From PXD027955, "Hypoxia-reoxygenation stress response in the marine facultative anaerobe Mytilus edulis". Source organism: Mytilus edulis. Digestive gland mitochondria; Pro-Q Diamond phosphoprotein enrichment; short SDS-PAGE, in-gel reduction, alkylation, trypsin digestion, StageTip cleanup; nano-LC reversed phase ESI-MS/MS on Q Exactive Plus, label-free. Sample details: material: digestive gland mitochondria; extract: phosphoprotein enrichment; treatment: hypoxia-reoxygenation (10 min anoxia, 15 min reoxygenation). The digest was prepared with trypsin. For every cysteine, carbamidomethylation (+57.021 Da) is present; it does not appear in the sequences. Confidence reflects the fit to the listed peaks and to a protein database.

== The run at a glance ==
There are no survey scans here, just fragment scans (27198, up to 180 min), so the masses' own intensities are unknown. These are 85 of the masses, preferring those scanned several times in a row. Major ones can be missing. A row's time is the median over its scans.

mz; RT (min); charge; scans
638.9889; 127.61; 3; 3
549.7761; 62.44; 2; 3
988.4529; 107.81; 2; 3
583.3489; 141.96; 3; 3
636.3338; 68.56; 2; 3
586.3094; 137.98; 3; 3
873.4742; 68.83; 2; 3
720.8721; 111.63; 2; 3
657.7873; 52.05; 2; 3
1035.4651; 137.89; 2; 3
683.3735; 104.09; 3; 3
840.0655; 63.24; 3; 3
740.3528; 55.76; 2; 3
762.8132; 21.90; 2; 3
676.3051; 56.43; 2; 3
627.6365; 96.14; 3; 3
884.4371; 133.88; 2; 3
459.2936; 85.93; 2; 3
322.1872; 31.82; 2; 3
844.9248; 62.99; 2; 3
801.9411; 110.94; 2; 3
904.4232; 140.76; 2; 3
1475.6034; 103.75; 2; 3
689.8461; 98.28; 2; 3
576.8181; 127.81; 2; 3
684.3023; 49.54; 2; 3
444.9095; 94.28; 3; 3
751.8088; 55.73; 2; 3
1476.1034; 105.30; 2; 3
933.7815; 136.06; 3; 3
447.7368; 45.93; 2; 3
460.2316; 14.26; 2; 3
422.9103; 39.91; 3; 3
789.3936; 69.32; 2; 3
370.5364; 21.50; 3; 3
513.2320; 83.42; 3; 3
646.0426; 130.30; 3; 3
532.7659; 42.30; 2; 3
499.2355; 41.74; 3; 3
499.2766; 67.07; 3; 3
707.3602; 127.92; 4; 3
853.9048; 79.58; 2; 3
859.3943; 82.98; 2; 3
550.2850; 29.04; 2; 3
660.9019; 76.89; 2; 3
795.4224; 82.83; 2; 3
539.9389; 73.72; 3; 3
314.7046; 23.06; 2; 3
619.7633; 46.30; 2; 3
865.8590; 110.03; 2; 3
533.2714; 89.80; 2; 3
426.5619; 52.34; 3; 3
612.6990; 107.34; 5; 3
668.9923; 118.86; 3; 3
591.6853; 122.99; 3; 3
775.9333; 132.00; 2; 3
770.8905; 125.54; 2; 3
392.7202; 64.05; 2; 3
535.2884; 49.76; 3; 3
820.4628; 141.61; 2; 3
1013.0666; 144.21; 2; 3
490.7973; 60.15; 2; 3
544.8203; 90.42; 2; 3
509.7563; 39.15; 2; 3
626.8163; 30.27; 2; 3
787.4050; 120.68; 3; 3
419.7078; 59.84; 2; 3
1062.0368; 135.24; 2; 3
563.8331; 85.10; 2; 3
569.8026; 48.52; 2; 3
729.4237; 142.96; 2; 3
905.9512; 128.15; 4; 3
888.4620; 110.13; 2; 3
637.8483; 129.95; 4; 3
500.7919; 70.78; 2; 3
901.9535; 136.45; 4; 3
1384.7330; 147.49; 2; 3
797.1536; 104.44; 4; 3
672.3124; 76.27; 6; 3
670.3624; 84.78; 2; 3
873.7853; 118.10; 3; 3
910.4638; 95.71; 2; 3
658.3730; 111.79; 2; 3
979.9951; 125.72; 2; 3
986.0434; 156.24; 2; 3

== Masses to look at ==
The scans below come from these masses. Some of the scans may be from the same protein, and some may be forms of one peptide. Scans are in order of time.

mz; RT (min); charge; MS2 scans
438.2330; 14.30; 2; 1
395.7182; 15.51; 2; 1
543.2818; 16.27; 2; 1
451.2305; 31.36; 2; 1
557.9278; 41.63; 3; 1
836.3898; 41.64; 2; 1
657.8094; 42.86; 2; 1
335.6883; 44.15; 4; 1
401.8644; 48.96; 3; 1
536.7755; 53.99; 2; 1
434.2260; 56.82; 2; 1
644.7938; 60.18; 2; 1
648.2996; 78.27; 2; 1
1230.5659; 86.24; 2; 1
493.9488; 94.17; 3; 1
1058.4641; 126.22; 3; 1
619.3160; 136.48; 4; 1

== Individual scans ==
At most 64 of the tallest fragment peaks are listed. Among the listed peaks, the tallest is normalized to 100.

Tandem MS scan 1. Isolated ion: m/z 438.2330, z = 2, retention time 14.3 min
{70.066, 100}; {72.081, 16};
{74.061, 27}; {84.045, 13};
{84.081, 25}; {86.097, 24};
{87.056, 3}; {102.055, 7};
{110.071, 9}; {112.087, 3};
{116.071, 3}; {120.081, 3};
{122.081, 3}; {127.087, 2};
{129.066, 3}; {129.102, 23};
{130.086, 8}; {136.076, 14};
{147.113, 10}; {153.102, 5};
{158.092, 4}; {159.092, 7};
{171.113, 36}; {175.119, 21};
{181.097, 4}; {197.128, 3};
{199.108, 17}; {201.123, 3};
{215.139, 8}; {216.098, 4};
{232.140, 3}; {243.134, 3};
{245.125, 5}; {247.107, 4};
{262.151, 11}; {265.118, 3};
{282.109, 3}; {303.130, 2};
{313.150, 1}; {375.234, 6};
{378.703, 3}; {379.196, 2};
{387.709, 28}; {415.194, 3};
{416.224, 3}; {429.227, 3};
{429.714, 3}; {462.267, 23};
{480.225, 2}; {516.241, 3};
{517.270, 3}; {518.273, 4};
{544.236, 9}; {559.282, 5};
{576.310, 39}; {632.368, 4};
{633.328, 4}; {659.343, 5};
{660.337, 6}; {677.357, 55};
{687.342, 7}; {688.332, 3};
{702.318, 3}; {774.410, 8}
Fragment matches: y(1) (175.119), y(2) (262.151), y(3) (375.234), y(4) (462.267), y(5) (576.310), y(6) (677.357), y(7) (774.410), y(7)^2 (387.709), b(2) (199.108), y(1)-NH3 (158.092), y(2)-NH3 (245.125), y(5)-NH3 (559.282), y(6)-H2O (659.343), y(6)-NH3 (660.337), y(7)-H2O^2 (378.703), y(7)-NH3^2 (379.196), b(2)-H2O (181.097), a(1) (74.061), a(2) (171.113), prec-H2O^2 (429.227), SI internal (201.123), TN internal (216.098), TNS internal (303.130), PTN internal (313.150), Imm-P (70.066), Imm-L/I (86.097), Imm-N (87.056), Imm-R-NH3 (112.087)
Interpretation: TPTNSISR [0.99]
From: protein-glutamine gamma-glutamyltransferase (MEDL_66631, A0A8S3VN96)

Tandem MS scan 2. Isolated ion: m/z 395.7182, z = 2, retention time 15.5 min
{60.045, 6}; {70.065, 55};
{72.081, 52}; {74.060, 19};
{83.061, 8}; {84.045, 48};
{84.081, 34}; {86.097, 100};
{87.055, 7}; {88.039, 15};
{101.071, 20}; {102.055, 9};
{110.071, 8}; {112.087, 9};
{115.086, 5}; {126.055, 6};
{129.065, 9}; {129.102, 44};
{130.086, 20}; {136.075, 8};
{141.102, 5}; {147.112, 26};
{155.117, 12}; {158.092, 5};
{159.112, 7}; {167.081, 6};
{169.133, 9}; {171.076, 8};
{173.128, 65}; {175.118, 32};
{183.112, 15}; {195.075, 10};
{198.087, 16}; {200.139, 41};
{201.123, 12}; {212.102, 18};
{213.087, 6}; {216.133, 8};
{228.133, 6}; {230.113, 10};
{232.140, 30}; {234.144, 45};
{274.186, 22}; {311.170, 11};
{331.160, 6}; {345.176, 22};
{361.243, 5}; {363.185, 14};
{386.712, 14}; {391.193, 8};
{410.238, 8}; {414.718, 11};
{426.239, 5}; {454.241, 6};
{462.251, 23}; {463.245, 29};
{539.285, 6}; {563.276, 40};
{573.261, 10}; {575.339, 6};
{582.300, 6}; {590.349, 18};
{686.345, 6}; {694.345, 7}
Fragment matches: y(1) (147.112), y(2) (234.144), y(3) (363.185), y(4) (462.251), y(5) (575.339), y(1)-H2O (129.102), y(1)-NH3 (130.086), y(2)-H2O (216.133), y(3)-H2O (345.176), b(2)-H2O (198.087), b(3)-H2O (311.170), b(4)-H2O (410.238), b(5)-H2O (539.285), a(1) (101.071), prec-H2O^2 (386.712), Imm-S (60.045), Imm-V (72.081), Imm-E-H2O (84.045), Imm-K-NH3 (84.081), Imm-L/I (86.097), Imm-E (102.055)
Interpretation: QSIVESK [0.99]
From: protein-glutamine gamma-glutamyltransferase (MEDL_66631, A0A8S3VN96)

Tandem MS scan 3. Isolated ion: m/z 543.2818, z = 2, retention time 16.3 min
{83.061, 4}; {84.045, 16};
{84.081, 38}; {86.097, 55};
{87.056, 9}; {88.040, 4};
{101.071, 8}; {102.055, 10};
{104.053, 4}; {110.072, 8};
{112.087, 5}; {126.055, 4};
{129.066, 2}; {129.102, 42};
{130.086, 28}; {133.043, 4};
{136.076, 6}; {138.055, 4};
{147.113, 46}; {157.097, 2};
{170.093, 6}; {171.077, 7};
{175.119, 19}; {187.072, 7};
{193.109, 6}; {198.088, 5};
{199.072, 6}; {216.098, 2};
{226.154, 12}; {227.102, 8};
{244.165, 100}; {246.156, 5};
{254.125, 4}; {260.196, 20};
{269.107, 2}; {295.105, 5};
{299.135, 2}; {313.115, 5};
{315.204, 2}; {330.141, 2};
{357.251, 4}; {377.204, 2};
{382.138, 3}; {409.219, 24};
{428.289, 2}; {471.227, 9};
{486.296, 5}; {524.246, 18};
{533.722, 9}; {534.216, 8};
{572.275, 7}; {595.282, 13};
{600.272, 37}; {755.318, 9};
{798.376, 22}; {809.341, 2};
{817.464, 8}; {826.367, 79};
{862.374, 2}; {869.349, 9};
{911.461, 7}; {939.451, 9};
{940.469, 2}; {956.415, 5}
Fragment matches: y(1) (147.113), y(2) (260.196), y(4) (486.296), b(4) (471.227), b(5) (600.272), b(7) (826.367), b(8) (939.451), y(1)-H2O (129.102), y(1)-NH3 (130.086), b(2)-NH3 (254.125), b(7)-NH3 (809.341), a(1) (87.056), a(5) (572.275), a(7) (798.376), a(8) (911.461), Imm-E-H2O (84.045), Imm-K-NH3 (84.081), Imm-L/I (86.097), Imm-E (102.055), Imm-R-NH3 (112.087)
Interpretation: NRAEEPEIK [0.98]
From: ABCD3 (MEDL_44796, A0A8S3TNV2)

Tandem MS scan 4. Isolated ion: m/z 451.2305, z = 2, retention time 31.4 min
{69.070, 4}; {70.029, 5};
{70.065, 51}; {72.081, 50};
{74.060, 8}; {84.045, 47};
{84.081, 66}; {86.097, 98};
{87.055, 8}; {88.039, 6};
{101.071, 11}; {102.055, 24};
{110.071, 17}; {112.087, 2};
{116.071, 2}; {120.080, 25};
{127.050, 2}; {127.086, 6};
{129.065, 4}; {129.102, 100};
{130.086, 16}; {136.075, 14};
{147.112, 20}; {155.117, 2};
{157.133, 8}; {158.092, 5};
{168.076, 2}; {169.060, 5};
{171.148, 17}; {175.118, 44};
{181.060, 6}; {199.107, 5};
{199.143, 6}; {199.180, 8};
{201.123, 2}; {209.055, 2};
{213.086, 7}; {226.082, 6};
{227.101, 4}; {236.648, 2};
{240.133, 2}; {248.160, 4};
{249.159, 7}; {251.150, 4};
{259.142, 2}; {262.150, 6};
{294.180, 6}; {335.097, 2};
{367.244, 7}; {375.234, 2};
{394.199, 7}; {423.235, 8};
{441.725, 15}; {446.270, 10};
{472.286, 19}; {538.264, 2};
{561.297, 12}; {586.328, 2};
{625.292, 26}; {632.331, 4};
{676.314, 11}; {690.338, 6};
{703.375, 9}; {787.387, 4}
Fragment matches: y(1) (175.118), y(2) (262.150), y(3) (375.234), y(4) (472.286), y(4)^2 (236.648), y(5) (586.328), b(2)-H2O (168.076), b(2)-NH3 (169.060), a(1) (101.071), a(2) (158.092), prec-H2O^2 (441.725), Imm-P (70.065), Imm-E-H2O (84.045), Imm-L/I (86.097), Imm-N (87.055), Imm-E (102.055), Imm-R-NH3 (112.087)
Interpretation: QGENPLSR isolated at M+1 [0.80]
From: Palmitoyltransferase (MEDL_30590, A0A8S3SEB9), if the peptide is right

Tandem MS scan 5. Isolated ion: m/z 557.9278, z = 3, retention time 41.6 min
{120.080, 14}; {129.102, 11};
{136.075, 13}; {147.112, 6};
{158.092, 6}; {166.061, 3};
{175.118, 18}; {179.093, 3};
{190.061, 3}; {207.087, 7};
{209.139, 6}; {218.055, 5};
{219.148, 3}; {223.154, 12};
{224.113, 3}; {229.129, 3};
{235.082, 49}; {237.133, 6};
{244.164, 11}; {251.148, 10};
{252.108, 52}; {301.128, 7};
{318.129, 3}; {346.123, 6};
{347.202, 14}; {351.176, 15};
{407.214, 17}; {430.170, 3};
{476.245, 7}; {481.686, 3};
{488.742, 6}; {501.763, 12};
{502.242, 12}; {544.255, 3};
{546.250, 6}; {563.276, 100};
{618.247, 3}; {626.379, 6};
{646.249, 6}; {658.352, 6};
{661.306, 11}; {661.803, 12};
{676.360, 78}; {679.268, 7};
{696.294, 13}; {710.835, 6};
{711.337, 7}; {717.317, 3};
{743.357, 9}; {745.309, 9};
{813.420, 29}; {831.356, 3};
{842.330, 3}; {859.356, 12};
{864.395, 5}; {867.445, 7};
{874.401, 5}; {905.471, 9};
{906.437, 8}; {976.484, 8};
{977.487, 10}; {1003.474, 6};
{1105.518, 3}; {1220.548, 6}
Fragment matches: y(1) (175.118), y(3) (347.202), y(4) (476.245), y(5) (563.276), y(6) (676.360), y(7) (813.420), y(7)^2 (407.214), y(8) (976.484), y(8)^2 (488.742), y(9) (1105.518), y(10) (1220.548), y(11)^2 (661.306), y(12)^2 (710.835), b(2) (252.108), b(3) (351.176), b(6) (696.294), b(7) (859.356), y(1)-NH3 (158.092), y(2)-NH3 (229.129), y(5)-NH3 (546.250), y(6)-H2O (658.352), y(9)-H2O^2 (544.255), b(2)-NH3 (235.082), b(6)-NH3 (679.268), b(7)-NH3 (842.330), a(2) (224.113), a(7) (831.356), HV-CO internal (209.139), HI-CO internal (223.154), HV internal (237.133), HI internal (251.148), YH internal (301.128), SET internal (318.129), TDE internal (346.123), EYH internal (430.170), Imm-Y (136.075), y(11)^2 M+1 (661.803), y(12)^2 M+1 (711.337)
Interpretation: NHVTDEYHISETAR [0.99]
From: protein-glutamine gamma-glutamyltransferase (MEDL_66631, A0A8S3VN96)

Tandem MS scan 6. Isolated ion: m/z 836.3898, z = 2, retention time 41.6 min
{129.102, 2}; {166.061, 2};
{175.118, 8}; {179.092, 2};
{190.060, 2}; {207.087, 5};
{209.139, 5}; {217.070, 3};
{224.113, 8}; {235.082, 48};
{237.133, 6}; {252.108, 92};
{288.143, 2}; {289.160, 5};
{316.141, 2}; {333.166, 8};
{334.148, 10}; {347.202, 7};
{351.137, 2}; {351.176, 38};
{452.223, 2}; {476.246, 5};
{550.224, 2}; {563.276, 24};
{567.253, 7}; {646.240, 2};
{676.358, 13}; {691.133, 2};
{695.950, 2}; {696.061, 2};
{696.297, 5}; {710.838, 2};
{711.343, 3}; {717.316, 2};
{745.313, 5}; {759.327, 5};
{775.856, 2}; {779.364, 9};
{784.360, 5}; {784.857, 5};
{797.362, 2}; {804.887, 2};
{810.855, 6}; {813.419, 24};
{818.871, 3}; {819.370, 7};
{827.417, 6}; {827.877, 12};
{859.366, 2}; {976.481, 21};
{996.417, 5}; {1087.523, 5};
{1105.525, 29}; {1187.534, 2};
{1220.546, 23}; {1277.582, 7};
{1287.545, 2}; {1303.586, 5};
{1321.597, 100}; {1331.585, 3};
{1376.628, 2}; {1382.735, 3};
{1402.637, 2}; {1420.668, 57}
Same neutral mass as scan 5, in a different charge state and at about the same time. Recurring here: that scan's y(4), y(5), y(6), y(7), y(8), y(9), y(10) and y(12)^2.
Fragment matches: y(1) (175.118), y(3) (347.202), y(4) (476.246), y(5) (563.276), y(6) (676.358), y(7) (813.419), y(8) (976.481), y(9) (1105.525), y(10) (1220.546), y(11) (1321.597), y(12) (1420.668), y(12)^2 (710.838), y(13)^2 (779.364), b(2) (252.108), b(3) (351.176), b(4) (452.223), b(5) (567.253), b(6) (696.297), b(7) (859.366), b(8) (996.417), y(9)-H2O (1087.523), y(11)-H2O (1303.586), y(12)-H2O (1402.637), b(2)-NH3 (235.082), b(3)-H2O (333.166), b(3)-NH3 (334.148), b(5)-NH3 (550.224), a(2) (224.113), prec-NH3^2 (827.877), HV-CO internal (209.139), HV internal (237.133), y(12)^2 M+1 (711.343)
Interpretation: NHVTDEYHISETAR [0.99]
From: protein-glutamine gamma-glutamyltransferase (MEDL_66631, A0A8S3VN96)

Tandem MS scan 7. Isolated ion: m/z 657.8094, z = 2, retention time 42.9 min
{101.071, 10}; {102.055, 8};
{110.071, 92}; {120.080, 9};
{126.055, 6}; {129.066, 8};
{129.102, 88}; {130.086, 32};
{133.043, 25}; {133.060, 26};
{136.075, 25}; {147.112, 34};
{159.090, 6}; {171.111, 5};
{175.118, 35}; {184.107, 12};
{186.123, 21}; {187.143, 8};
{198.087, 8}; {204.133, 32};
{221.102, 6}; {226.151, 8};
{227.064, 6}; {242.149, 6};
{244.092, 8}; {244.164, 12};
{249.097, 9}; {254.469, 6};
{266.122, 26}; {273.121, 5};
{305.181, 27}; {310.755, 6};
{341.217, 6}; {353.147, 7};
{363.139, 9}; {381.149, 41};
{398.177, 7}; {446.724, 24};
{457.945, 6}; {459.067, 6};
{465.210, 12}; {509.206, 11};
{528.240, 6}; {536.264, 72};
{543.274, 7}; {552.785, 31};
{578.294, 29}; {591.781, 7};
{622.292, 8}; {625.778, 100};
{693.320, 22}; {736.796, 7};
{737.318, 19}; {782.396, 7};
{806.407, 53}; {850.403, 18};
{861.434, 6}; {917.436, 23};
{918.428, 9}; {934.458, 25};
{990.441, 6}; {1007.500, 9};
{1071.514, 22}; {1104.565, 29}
Fragment matches: y(1) (147.112), y(2) (204.133), y(3) (305.181), y(4) (465.210), y(5) (578.294), y(6) (693.320), y(7) (806.407), y(8) (934.458), y(9) (1071.514), y(9)^2 (536.264), b(2) (244.092), b(3) (381.149), b(4) (509.206), b(5) (622.292), b(6) (737.318), b(7) (850.403), y(1)-H2O (129.102), y(1)-NH3 (130.086), y(2)-H2O (186.123), y(8)-NH3 (917.436), y(10)-NH3^2 (591.781), b(2)-NH3 (227.064), b(3)-H2O (363.139), QL internal (242.149), QH internal (266.122), Imm-Q (101.071), Imm-H (110.071), Imm-C(cam) (133.043)
Interpretation: DQHQLDLCTGK [0.99]
From: CD151 (MEDL_5690, A0A8S3Q701)

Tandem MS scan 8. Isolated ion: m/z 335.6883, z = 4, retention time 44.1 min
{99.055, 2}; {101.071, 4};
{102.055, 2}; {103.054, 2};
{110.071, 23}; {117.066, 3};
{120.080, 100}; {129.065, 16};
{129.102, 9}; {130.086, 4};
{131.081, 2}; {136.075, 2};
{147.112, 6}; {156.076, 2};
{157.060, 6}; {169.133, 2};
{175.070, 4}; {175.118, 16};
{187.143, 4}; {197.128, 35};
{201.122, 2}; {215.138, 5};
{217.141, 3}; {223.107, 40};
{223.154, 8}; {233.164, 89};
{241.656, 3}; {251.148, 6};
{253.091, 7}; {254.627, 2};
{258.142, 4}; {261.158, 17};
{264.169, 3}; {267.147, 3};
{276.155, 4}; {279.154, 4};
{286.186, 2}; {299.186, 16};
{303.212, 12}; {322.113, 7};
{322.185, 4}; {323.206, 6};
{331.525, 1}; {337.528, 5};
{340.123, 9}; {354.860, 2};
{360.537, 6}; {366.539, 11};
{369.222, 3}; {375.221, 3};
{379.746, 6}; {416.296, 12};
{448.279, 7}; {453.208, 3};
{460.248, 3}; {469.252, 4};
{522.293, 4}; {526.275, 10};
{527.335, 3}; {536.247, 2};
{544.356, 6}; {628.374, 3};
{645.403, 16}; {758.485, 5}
Fragment matches: y(1) (175.118), y(2) (303.212), y(3) (416.296), y(4) (544.356), y(5) (645.403), y(5)^2 (323.206), y(6) (758.485), y(6)^2 (379.746), y(7)^2 (448.279), y(7)^3 (299.186), y(8)^3 (337.528), y(9)^3 (366.539), y(2)-NH3 (286.186), y(4)-NH3^2 (264.169), y(5)-NH3 (628.374), a(1) (102.055), a(2) (215.138), SDH-H2O internal (322.113), SDH internal (340.123), ISDH internal (453.208), Imm-Q (101.071), Imm-H (110.071)
Interpretation: EISDHITQLKR [0.99]
From: Ferritin (MEDL_24772, A0A8S3RV75)

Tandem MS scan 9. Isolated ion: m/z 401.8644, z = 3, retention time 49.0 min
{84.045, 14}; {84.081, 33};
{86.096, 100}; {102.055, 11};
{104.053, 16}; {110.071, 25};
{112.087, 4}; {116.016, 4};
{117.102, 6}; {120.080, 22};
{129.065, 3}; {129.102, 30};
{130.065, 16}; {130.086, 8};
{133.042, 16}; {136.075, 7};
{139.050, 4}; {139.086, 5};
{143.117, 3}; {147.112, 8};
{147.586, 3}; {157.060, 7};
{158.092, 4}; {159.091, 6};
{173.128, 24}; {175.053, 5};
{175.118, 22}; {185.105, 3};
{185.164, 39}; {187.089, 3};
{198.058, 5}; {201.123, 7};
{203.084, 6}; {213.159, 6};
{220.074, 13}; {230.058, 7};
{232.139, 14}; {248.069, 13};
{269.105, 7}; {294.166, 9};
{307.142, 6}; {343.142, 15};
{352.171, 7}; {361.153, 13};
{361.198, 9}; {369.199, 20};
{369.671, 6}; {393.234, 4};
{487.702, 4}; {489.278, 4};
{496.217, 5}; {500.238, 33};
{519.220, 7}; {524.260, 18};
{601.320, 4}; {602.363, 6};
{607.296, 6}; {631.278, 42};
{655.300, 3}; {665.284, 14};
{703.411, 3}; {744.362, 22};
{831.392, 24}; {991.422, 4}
Fragment matches: y(1) (175.118), y(2) (232.139), y(3) (369.199), y(3)^2 (185.105), y(4) (500.238), y(5) (631.278), y(6) (744.362), y(7) (831.392), y(8) (991.422), y(8)^2 (496.217), b(2) (213.159), y(1)-NH3 (158.092), y(3)-NH3 (352.171), y(8)-NH3^2 (487.702), a(2) (185.164), SL-CO internal (173.128), SL internal (201.123), CS-CO internal (220.074), CS-H2O internal (230.058), CS internal (248.069), MH internal (269.105), CSL-H2O internal (343.142), CSL internal (361.153), Imm-L/I (86.096), Imm-M (104.053), Imm-H (110.071), Imm-R-NH3 (112.087), Imm-C(cam) (133.042)
Interpretation: LVCSLMMHGR [0.99]
From: RP-S5e (MEDL_35216, A0A8S3STG6)

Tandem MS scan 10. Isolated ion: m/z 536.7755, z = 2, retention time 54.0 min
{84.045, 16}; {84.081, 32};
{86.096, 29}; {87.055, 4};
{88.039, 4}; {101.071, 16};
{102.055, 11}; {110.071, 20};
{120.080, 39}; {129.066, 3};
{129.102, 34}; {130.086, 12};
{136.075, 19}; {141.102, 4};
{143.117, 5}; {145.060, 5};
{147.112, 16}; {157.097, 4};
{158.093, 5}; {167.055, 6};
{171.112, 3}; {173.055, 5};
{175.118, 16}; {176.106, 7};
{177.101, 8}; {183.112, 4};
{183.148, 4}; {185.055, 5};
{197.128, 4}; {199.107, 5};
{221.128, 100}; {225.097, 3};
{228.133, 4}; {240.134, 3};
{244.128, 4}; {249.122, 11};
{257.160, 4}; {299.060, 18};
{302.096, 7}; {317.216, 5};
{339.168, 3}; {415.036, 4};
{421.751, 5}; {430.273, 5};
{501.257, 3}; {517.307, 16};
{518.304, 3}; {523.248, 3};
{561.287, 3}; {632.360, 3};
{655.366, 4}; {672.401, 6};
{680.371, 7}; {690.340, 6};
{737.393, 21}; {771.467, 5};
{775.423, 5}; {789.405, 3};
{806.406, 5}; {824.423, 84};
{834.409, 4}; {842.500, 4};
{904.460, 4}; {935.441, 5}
Fragment matches: y(1) (175.118), y(4) (430.273), y(5) (517.307), y(6) (680.371), y(7) (737.393), y(8) (824.423), b(2) (249.122), y(1)-NH3 (158.093), y(2)-NH3 (257.160), y(8)-H2O (806.406), a(2) (221.128), GV-CO internal (129.102), SG internal (145.060), GV internal (157.097), SGV internal (244.128), Imm-F (120.080), Imm-Y (136.075)
Interpretation: TFSGYSGVVR [0.99]
From: Uncharacterized protein (MEDL_10751, A0A8S3QKQ5)

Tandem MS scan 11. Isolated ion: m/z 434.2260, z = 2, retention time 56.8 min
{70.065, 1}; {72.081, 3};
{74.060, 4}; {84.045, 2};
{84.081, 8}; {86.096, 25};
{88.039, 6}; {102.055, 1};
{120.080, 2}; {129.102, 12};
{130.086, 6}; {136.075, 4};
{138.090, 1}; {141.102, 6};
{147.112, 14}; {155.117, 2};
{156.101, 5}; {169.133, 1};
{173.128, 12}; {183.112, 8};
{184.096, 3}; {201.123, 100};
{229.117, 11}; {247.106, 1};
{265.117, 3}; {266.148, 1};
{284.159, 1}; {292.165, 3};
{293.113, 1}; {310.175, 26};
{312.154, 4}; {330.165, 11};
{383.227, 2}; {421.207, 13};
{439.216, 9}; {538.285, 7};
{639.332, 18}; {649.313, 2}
Fragment matches: y(1) (147.112), y(2) (310.175), y(3) (439.216), y(4) (538.285), y(5) (639.332), b(2) (229.117), b(3) (330.165), y(1)-H2O (129.102), y(1)-NH3 (130.086), y(2)-H2O (292.165), y(3)-H2O (421.207), b(3)-H2O (312.154), a(1) (88.039), a(2) (201.123), EY-CO internal (265.117), EY internal (293.113), Imm-V (72.081), Imm-T (74.060), Imm-E-H2O (84.045), Imm-K-NH3 (84.081), Imm-L/I (86.096), Imm-E (102.055), Imm-Y (136.075)
Interpretation: DLTVEYK [0.99]
From: SSR2 (MEDL_5306, A0A8S3Q078)

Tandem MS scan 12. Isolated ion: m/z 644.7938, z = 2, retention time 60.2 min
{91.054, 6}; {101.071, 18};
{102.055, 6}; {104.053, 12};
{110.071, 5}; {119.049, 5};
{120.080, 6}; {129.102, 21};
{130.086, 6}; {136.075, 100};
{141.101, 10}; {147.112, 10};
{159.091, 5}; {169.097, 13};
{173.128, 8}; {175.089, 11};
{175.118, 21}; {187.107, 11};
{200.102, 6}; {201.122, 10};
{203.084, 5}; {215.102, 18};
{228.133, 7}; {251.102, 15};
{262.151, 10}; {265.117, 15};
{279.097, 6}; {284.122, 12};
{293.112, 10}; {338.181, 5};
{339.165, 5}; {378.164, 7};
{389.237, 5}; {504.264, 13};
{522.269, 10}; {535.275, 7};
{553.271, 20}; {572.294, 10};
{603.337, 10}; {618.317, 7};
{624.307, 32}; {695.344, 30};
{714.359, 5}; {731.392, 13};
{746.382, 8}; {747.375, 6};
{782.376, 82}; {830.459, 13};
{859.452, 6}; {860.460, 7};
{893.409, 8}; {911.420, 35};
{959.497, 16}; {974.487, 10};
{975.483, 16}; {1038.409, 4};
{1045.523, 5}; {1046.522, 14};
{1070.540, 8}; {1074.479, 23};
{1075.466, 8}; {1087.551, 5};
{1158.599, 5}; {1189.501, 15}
Fragment matches: y(1) (175.118), y(2) (338.181), y(4) (553.271), y(5) (624.307), y(6) (695.344), y(7) (782.376), y(8) (911.420), y(9) (1074.479), y(10) (1189.501), b(2) (215.102), b(3) (378.164), y(8)-H2O (893.409), a(2) (187.107), DY-CO internal (251.102), YE-CO internal (265.117), DY internal (279.097), YE internal (293.112), Imm-Q (101.071), Imm-E (102.055), Imm-Y (136.075)
Interpretation: VDYESAASQYR [0.99]
From: SEL1 (MEDL_1720, A0A8S3PQL9)
Likely co-fragmented peptide: MAQEVQVDIEK (2+, m/z 645.32): y(1) (147.112), b(2) (203.084), y(3) (389.237), y(4) (504.264), y(5) (603.337), y(6) (731.392), y(7) (830.459), y(8) (959.497), y(9) (1087.551), y(10) (1158.599)

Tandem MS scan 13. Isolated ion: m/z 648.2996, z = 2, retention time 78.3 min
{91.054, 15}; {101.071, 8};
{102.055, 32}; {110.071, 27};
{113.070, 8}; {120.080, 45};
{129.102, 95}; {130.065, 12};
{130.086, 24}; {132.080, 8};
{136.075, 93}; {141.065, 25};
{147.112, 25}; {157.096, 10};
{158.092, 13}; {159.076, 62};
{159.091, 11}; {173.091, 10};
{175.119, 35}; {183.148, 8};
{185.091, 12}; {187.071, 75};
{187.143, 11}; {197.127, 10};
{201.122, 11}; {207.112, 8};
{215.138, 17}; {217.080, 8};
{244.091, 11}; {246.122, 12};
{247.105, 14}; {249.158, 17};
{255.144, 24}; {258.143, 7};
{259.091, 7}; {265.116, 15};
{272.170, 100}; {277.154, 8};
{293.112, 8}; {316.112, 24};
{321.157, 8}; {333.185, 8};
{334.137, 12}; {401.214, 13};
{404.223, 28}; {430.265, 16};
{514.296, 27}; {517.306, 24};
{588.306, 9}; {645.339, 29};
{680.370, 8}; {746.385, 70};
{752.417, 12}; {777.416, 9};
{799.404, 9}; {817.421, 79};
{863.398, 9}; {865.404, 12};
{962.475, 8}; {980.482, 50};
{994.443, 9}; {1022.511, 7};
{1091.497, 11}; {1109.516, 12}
Fragment matches: y(1) (175.119), y(2) (272.170), y(3) (401.214), y(4) (514.296), y(5) (645.339), y(6) (746.385), y(7) (817.421), y(8) (980.482), y(9) (1109.516), b(2) (187.071), b(3) (316.112), y(1)-NH3 (158.092), y(2)-NH3 (255.144), y(7)-H2O (799.404), y(8)-H2O (962.475), a(2) (159.076), AT internal (173.091), EE internal (259.091), EY-CO internal (265.116), EY internal (293.112), Imm-E (102.055), Imm-Y (136.075)
Interpretation: GEEYATMLEPR [0.99]
From: Carboxypeptidase Q (MEDL_64895, A0A8S3V5R3)

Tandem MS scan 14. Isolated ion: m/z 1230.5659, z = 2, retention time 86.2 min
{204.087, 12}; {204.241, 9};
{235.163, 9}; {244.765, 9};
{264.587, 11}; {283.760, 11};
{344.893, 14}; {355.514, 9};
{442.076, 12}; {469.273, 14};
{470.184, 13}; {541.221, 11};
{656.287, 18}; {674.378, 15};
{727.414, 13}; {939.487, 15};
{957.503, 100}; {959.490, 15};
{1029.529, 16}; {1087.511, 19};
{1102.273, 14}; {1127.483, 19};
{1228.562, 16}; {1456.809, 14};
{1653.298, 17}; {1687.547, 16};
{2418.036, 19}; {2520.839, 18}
Fragment matches: y(7) (674.378), y(10) (957.503), y(10)-H2O (939.487), b(5)-H2O (470.184), b(6)-H2O (541.221)
Interpretation: ETEGAAESTFGYTSAPGEGGIVNSK isolated at M+1 [0.60]
From: SSR2 (MEDL_5306, A0A8S3Q078), if the peptide is right

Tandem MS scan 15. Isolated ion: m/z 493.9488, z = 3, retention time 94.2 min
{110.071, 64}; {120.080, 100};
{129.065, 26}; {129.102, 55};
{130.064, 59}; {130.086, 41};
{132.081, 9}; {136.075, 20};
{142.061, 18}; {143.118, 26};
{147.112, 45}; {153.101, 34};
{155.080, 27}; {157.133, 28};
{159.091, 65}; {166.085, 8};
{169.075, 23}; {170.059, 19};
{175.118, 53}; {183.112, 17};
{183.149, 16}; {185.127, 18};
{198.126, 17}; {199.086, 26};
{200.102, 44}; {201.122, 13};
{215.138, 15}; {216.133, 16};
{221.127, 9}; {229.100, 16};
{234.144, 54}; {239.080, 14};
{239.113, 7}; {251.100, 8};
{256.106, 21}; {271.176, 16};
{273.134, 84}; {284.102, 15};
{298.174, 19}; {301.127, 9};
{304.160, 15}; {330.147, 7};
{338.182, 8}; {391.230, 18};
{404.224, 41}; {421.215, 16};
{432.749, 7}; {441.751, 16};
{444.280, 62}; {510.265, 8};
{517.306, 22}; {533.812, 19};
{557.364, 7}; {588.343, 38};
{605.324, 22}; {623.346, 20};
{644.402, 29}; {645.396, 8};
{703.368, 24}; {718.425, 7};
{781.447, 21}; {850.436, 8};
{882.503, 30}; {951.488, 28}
Fragment matches: y(1) (147.112), y(2) (234.144), y(4) (444.280), y(5) (557.364), y(6) (644.402), y(7) (781.447), y(7)^2 (391.230), y(8) (882.503), y(8)^2 (441.751), y(10)^2 (533.812), b(2) (301.127), y(1)-H2O (129.102), y(1)-NH3 (130.086), y(2)-H2O (216.133), y(8)-H2O^2 (432.749), b(2)-NH3 (284.102), b(9)-NH3^2 (510.265), a(2) (273.134), SLP internal (298.174), HSL internal (338.182), Imm-H (110.071), Imm-W (159.091)
Interpretation: NWLAITHSLPISK [0.99]
From: Alpha-1,3-glucosyltransferase (MEDL_8879, A0A8S3QGR0)

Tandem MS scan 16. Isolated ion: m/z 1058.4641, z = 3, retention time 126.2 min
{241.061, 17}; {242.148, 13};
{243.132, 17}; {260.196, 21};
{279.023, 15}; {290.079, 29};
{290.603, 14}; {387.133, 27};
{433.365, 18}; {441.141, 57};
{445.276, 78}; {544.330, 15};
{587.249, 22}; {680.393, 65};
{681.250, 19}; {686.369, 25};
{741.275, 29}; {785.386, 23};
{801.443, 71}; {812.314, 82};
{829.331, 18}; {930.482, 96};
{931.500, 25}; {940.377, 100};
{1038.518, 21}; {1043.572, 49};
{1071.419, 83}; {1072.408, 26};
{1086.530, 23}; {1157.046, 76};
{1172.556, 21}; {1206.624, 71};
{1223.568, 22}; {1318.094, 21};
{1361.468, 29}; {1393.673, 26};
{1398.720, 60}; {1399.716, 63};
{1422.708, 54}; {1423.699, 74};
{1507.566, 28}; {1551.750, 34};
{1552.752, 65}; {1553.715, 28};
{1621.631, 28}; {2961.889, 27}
Fragment matches: y(2) (260.196), y(4) (445.276), y(7) (801.443), y(8) (930.482), y(9) (1043.572), y(10) (1206.624), y(12) (1422.708), y(13) (1551.750), b(7) (741.275), b(8) (812.314), b(9) (940.377)
Interpretation: TADSHNDAQM[Oxidation]CDFLESEYLEEQVNAIK [0.90]
From: Ferritin (MEDL_24772, A0A8S3RV75)

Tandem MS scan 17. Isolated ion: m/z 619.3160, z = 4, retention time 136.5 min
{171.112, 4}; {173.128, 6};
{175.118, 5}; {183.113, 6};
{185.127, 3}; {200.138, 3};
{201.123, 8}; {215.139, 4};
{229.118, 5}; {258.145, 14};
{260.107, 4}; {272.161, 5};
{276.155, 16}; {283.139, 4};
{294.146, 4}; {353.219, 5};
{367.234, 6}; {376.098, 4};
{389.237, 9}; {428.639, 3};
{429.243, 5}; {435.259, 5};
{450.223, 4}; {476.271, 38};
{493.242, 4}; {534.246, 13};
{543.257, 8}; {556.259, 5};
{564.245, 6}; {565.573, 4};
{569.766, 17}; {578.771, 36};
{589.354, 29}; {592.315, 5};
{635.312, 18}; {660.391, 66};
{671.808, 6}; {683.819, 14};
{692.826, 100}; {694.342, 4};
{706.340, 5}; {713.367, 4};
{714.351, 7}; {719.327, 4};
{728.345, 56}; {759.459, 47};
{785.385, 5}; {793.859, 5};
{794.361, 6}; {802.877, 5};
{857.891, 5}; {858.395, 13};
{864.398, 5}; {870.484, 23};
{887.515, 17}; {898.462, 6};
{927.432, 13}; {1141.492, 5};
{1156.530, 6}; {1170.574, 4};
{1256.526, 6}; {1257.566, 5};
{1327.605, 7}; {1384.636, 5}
Fragment matches: y(2) (276.155), y(3) (389.237), y(4) (476.271), y(5) (589.354), y(6) (660.391), y(7) (759.459), y(8) (887.515), b(7) (927.432), b(9)^2 (543.257), b(10) (1156.530), b(10)^2 (578.771), b(11)^2 (635.312), b(12) (1384.636), b(12)^2 (692.826), b(13)^2 (728.345), b(14)^2 (793.859), b(15)^2 (857.891), y(2)-H2O (258.145), y(8)-NH3 (870.484), y(8)-H2O^2 (435.259), b(9)-H2O^2 (534.246), b(10)-H2O^2 (569.766), b(12)-H2O^2 (683.819), VA internal (171.112), LS-CO internal (173.128), LS-H2O internal (183.113), AL internal (185.127), LS internal (201.123), LD internal (229.118), MQ internal (260.107), ALS internal (272.161), b(14)^2 M+1 (794.361), b(15)^2 M+1 (858.395)
Interpretation: KPDRDEWGTALDAMQVALSLEK isolated at M+1 [0.99]
From: Ferritin (MEDL_24772, A0A8S3RV75)

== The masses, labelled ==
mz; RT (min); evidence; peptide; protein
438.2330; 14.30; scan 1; TPTNSISR; protein-glutamine gamma-glutamyltransferase (A0A8S3VN96)
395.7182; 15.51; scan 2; QSIVESK; protein-glutamine gamma-glutamyltransferase (A0A8S3VN96)
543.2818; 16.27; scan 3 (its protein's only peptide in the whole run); NRAEEPEIK; ABCD3 (A0A8S3TNV2) (rests on one peptide)
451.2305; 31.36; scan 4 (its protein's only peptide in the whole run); QGENPLSR isolated at M+1 (uncertain); Palmitoyltransferase (A0A8S3SEB9), if the peptide is right (rests on one peptide)
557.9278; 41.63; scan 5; NHVTDEYHISETAR; protein-glutamine gamma-glutamyltransferase (A0A8S3VN96)
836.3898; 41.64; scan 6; NHVTDEYHISETAR; protein-glutamine gamma-glutamyltransferase (A0A8S3VN96)
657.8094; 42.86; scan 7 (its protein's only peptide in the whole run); DQHQLDLCTGK; CD151 (A0A8S3Q701) (rests on one peptide)
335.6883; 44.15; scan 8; EISDHITQLKR; Ferritin (A0A8S3RV75)
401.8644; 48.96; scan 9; LVCSLMMHGR; RP-S5e (A0A8S3STG6)
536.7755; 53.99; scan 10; TFSGYSGVVR; Uncharacterized protein (A0A8S3QKQ5)
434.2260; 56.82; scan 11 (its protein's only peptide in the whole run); DLTVEYK; SSR2 (A0A8S3Q078) (rests on one peptide)
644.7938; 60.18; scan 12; VDYESAASQYR; SEL1 (A0A8S3PQL9)
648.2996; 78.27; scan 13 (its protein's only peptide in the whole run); GEEYATMLEPR; Carboxypeptidase Q (A0A8S3V5R3) (rests on one peptide)
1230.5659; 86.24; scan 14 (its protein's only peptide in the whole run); ETEGAAESTFGYTSAPGEGGIVNSK isolated at M+1 (uncertain); SSR2 (A0A8S3Q078), if the peptide is right (rests on one peptide)
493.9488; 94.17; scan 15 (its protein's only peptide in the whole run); NWLAITHSLPISK; Alpha-1,3-glucosyltransferase (A0A8S3QGR0) (rests on one peptide)
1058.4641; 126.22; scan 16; TADSHNDAQM[Oxidation]CDFLESEYLEEQVNAIK; Ferritin (A0A8S3RV75)
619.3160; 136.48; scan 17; KPDRDEWGTALDAMQVALSLEK isolated at M+1; Ferritin (A0A8S3RV75)

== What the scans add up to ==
- Scans 1, 2, 5 and 6: 3 peptides of protein-glutamine gamma-glutamyltransferase (MEDL_66631, A0A8S3VN96). These scans cover residues 80-87, 148-161 and 751-757 of its 798 residues.
- Scans 8, 16 and 17: 3 peptides of Ferritin (MEDL_24772, A0A8S3RV75). These scans cover residues 65-86 and 98-135 of its 168 residues.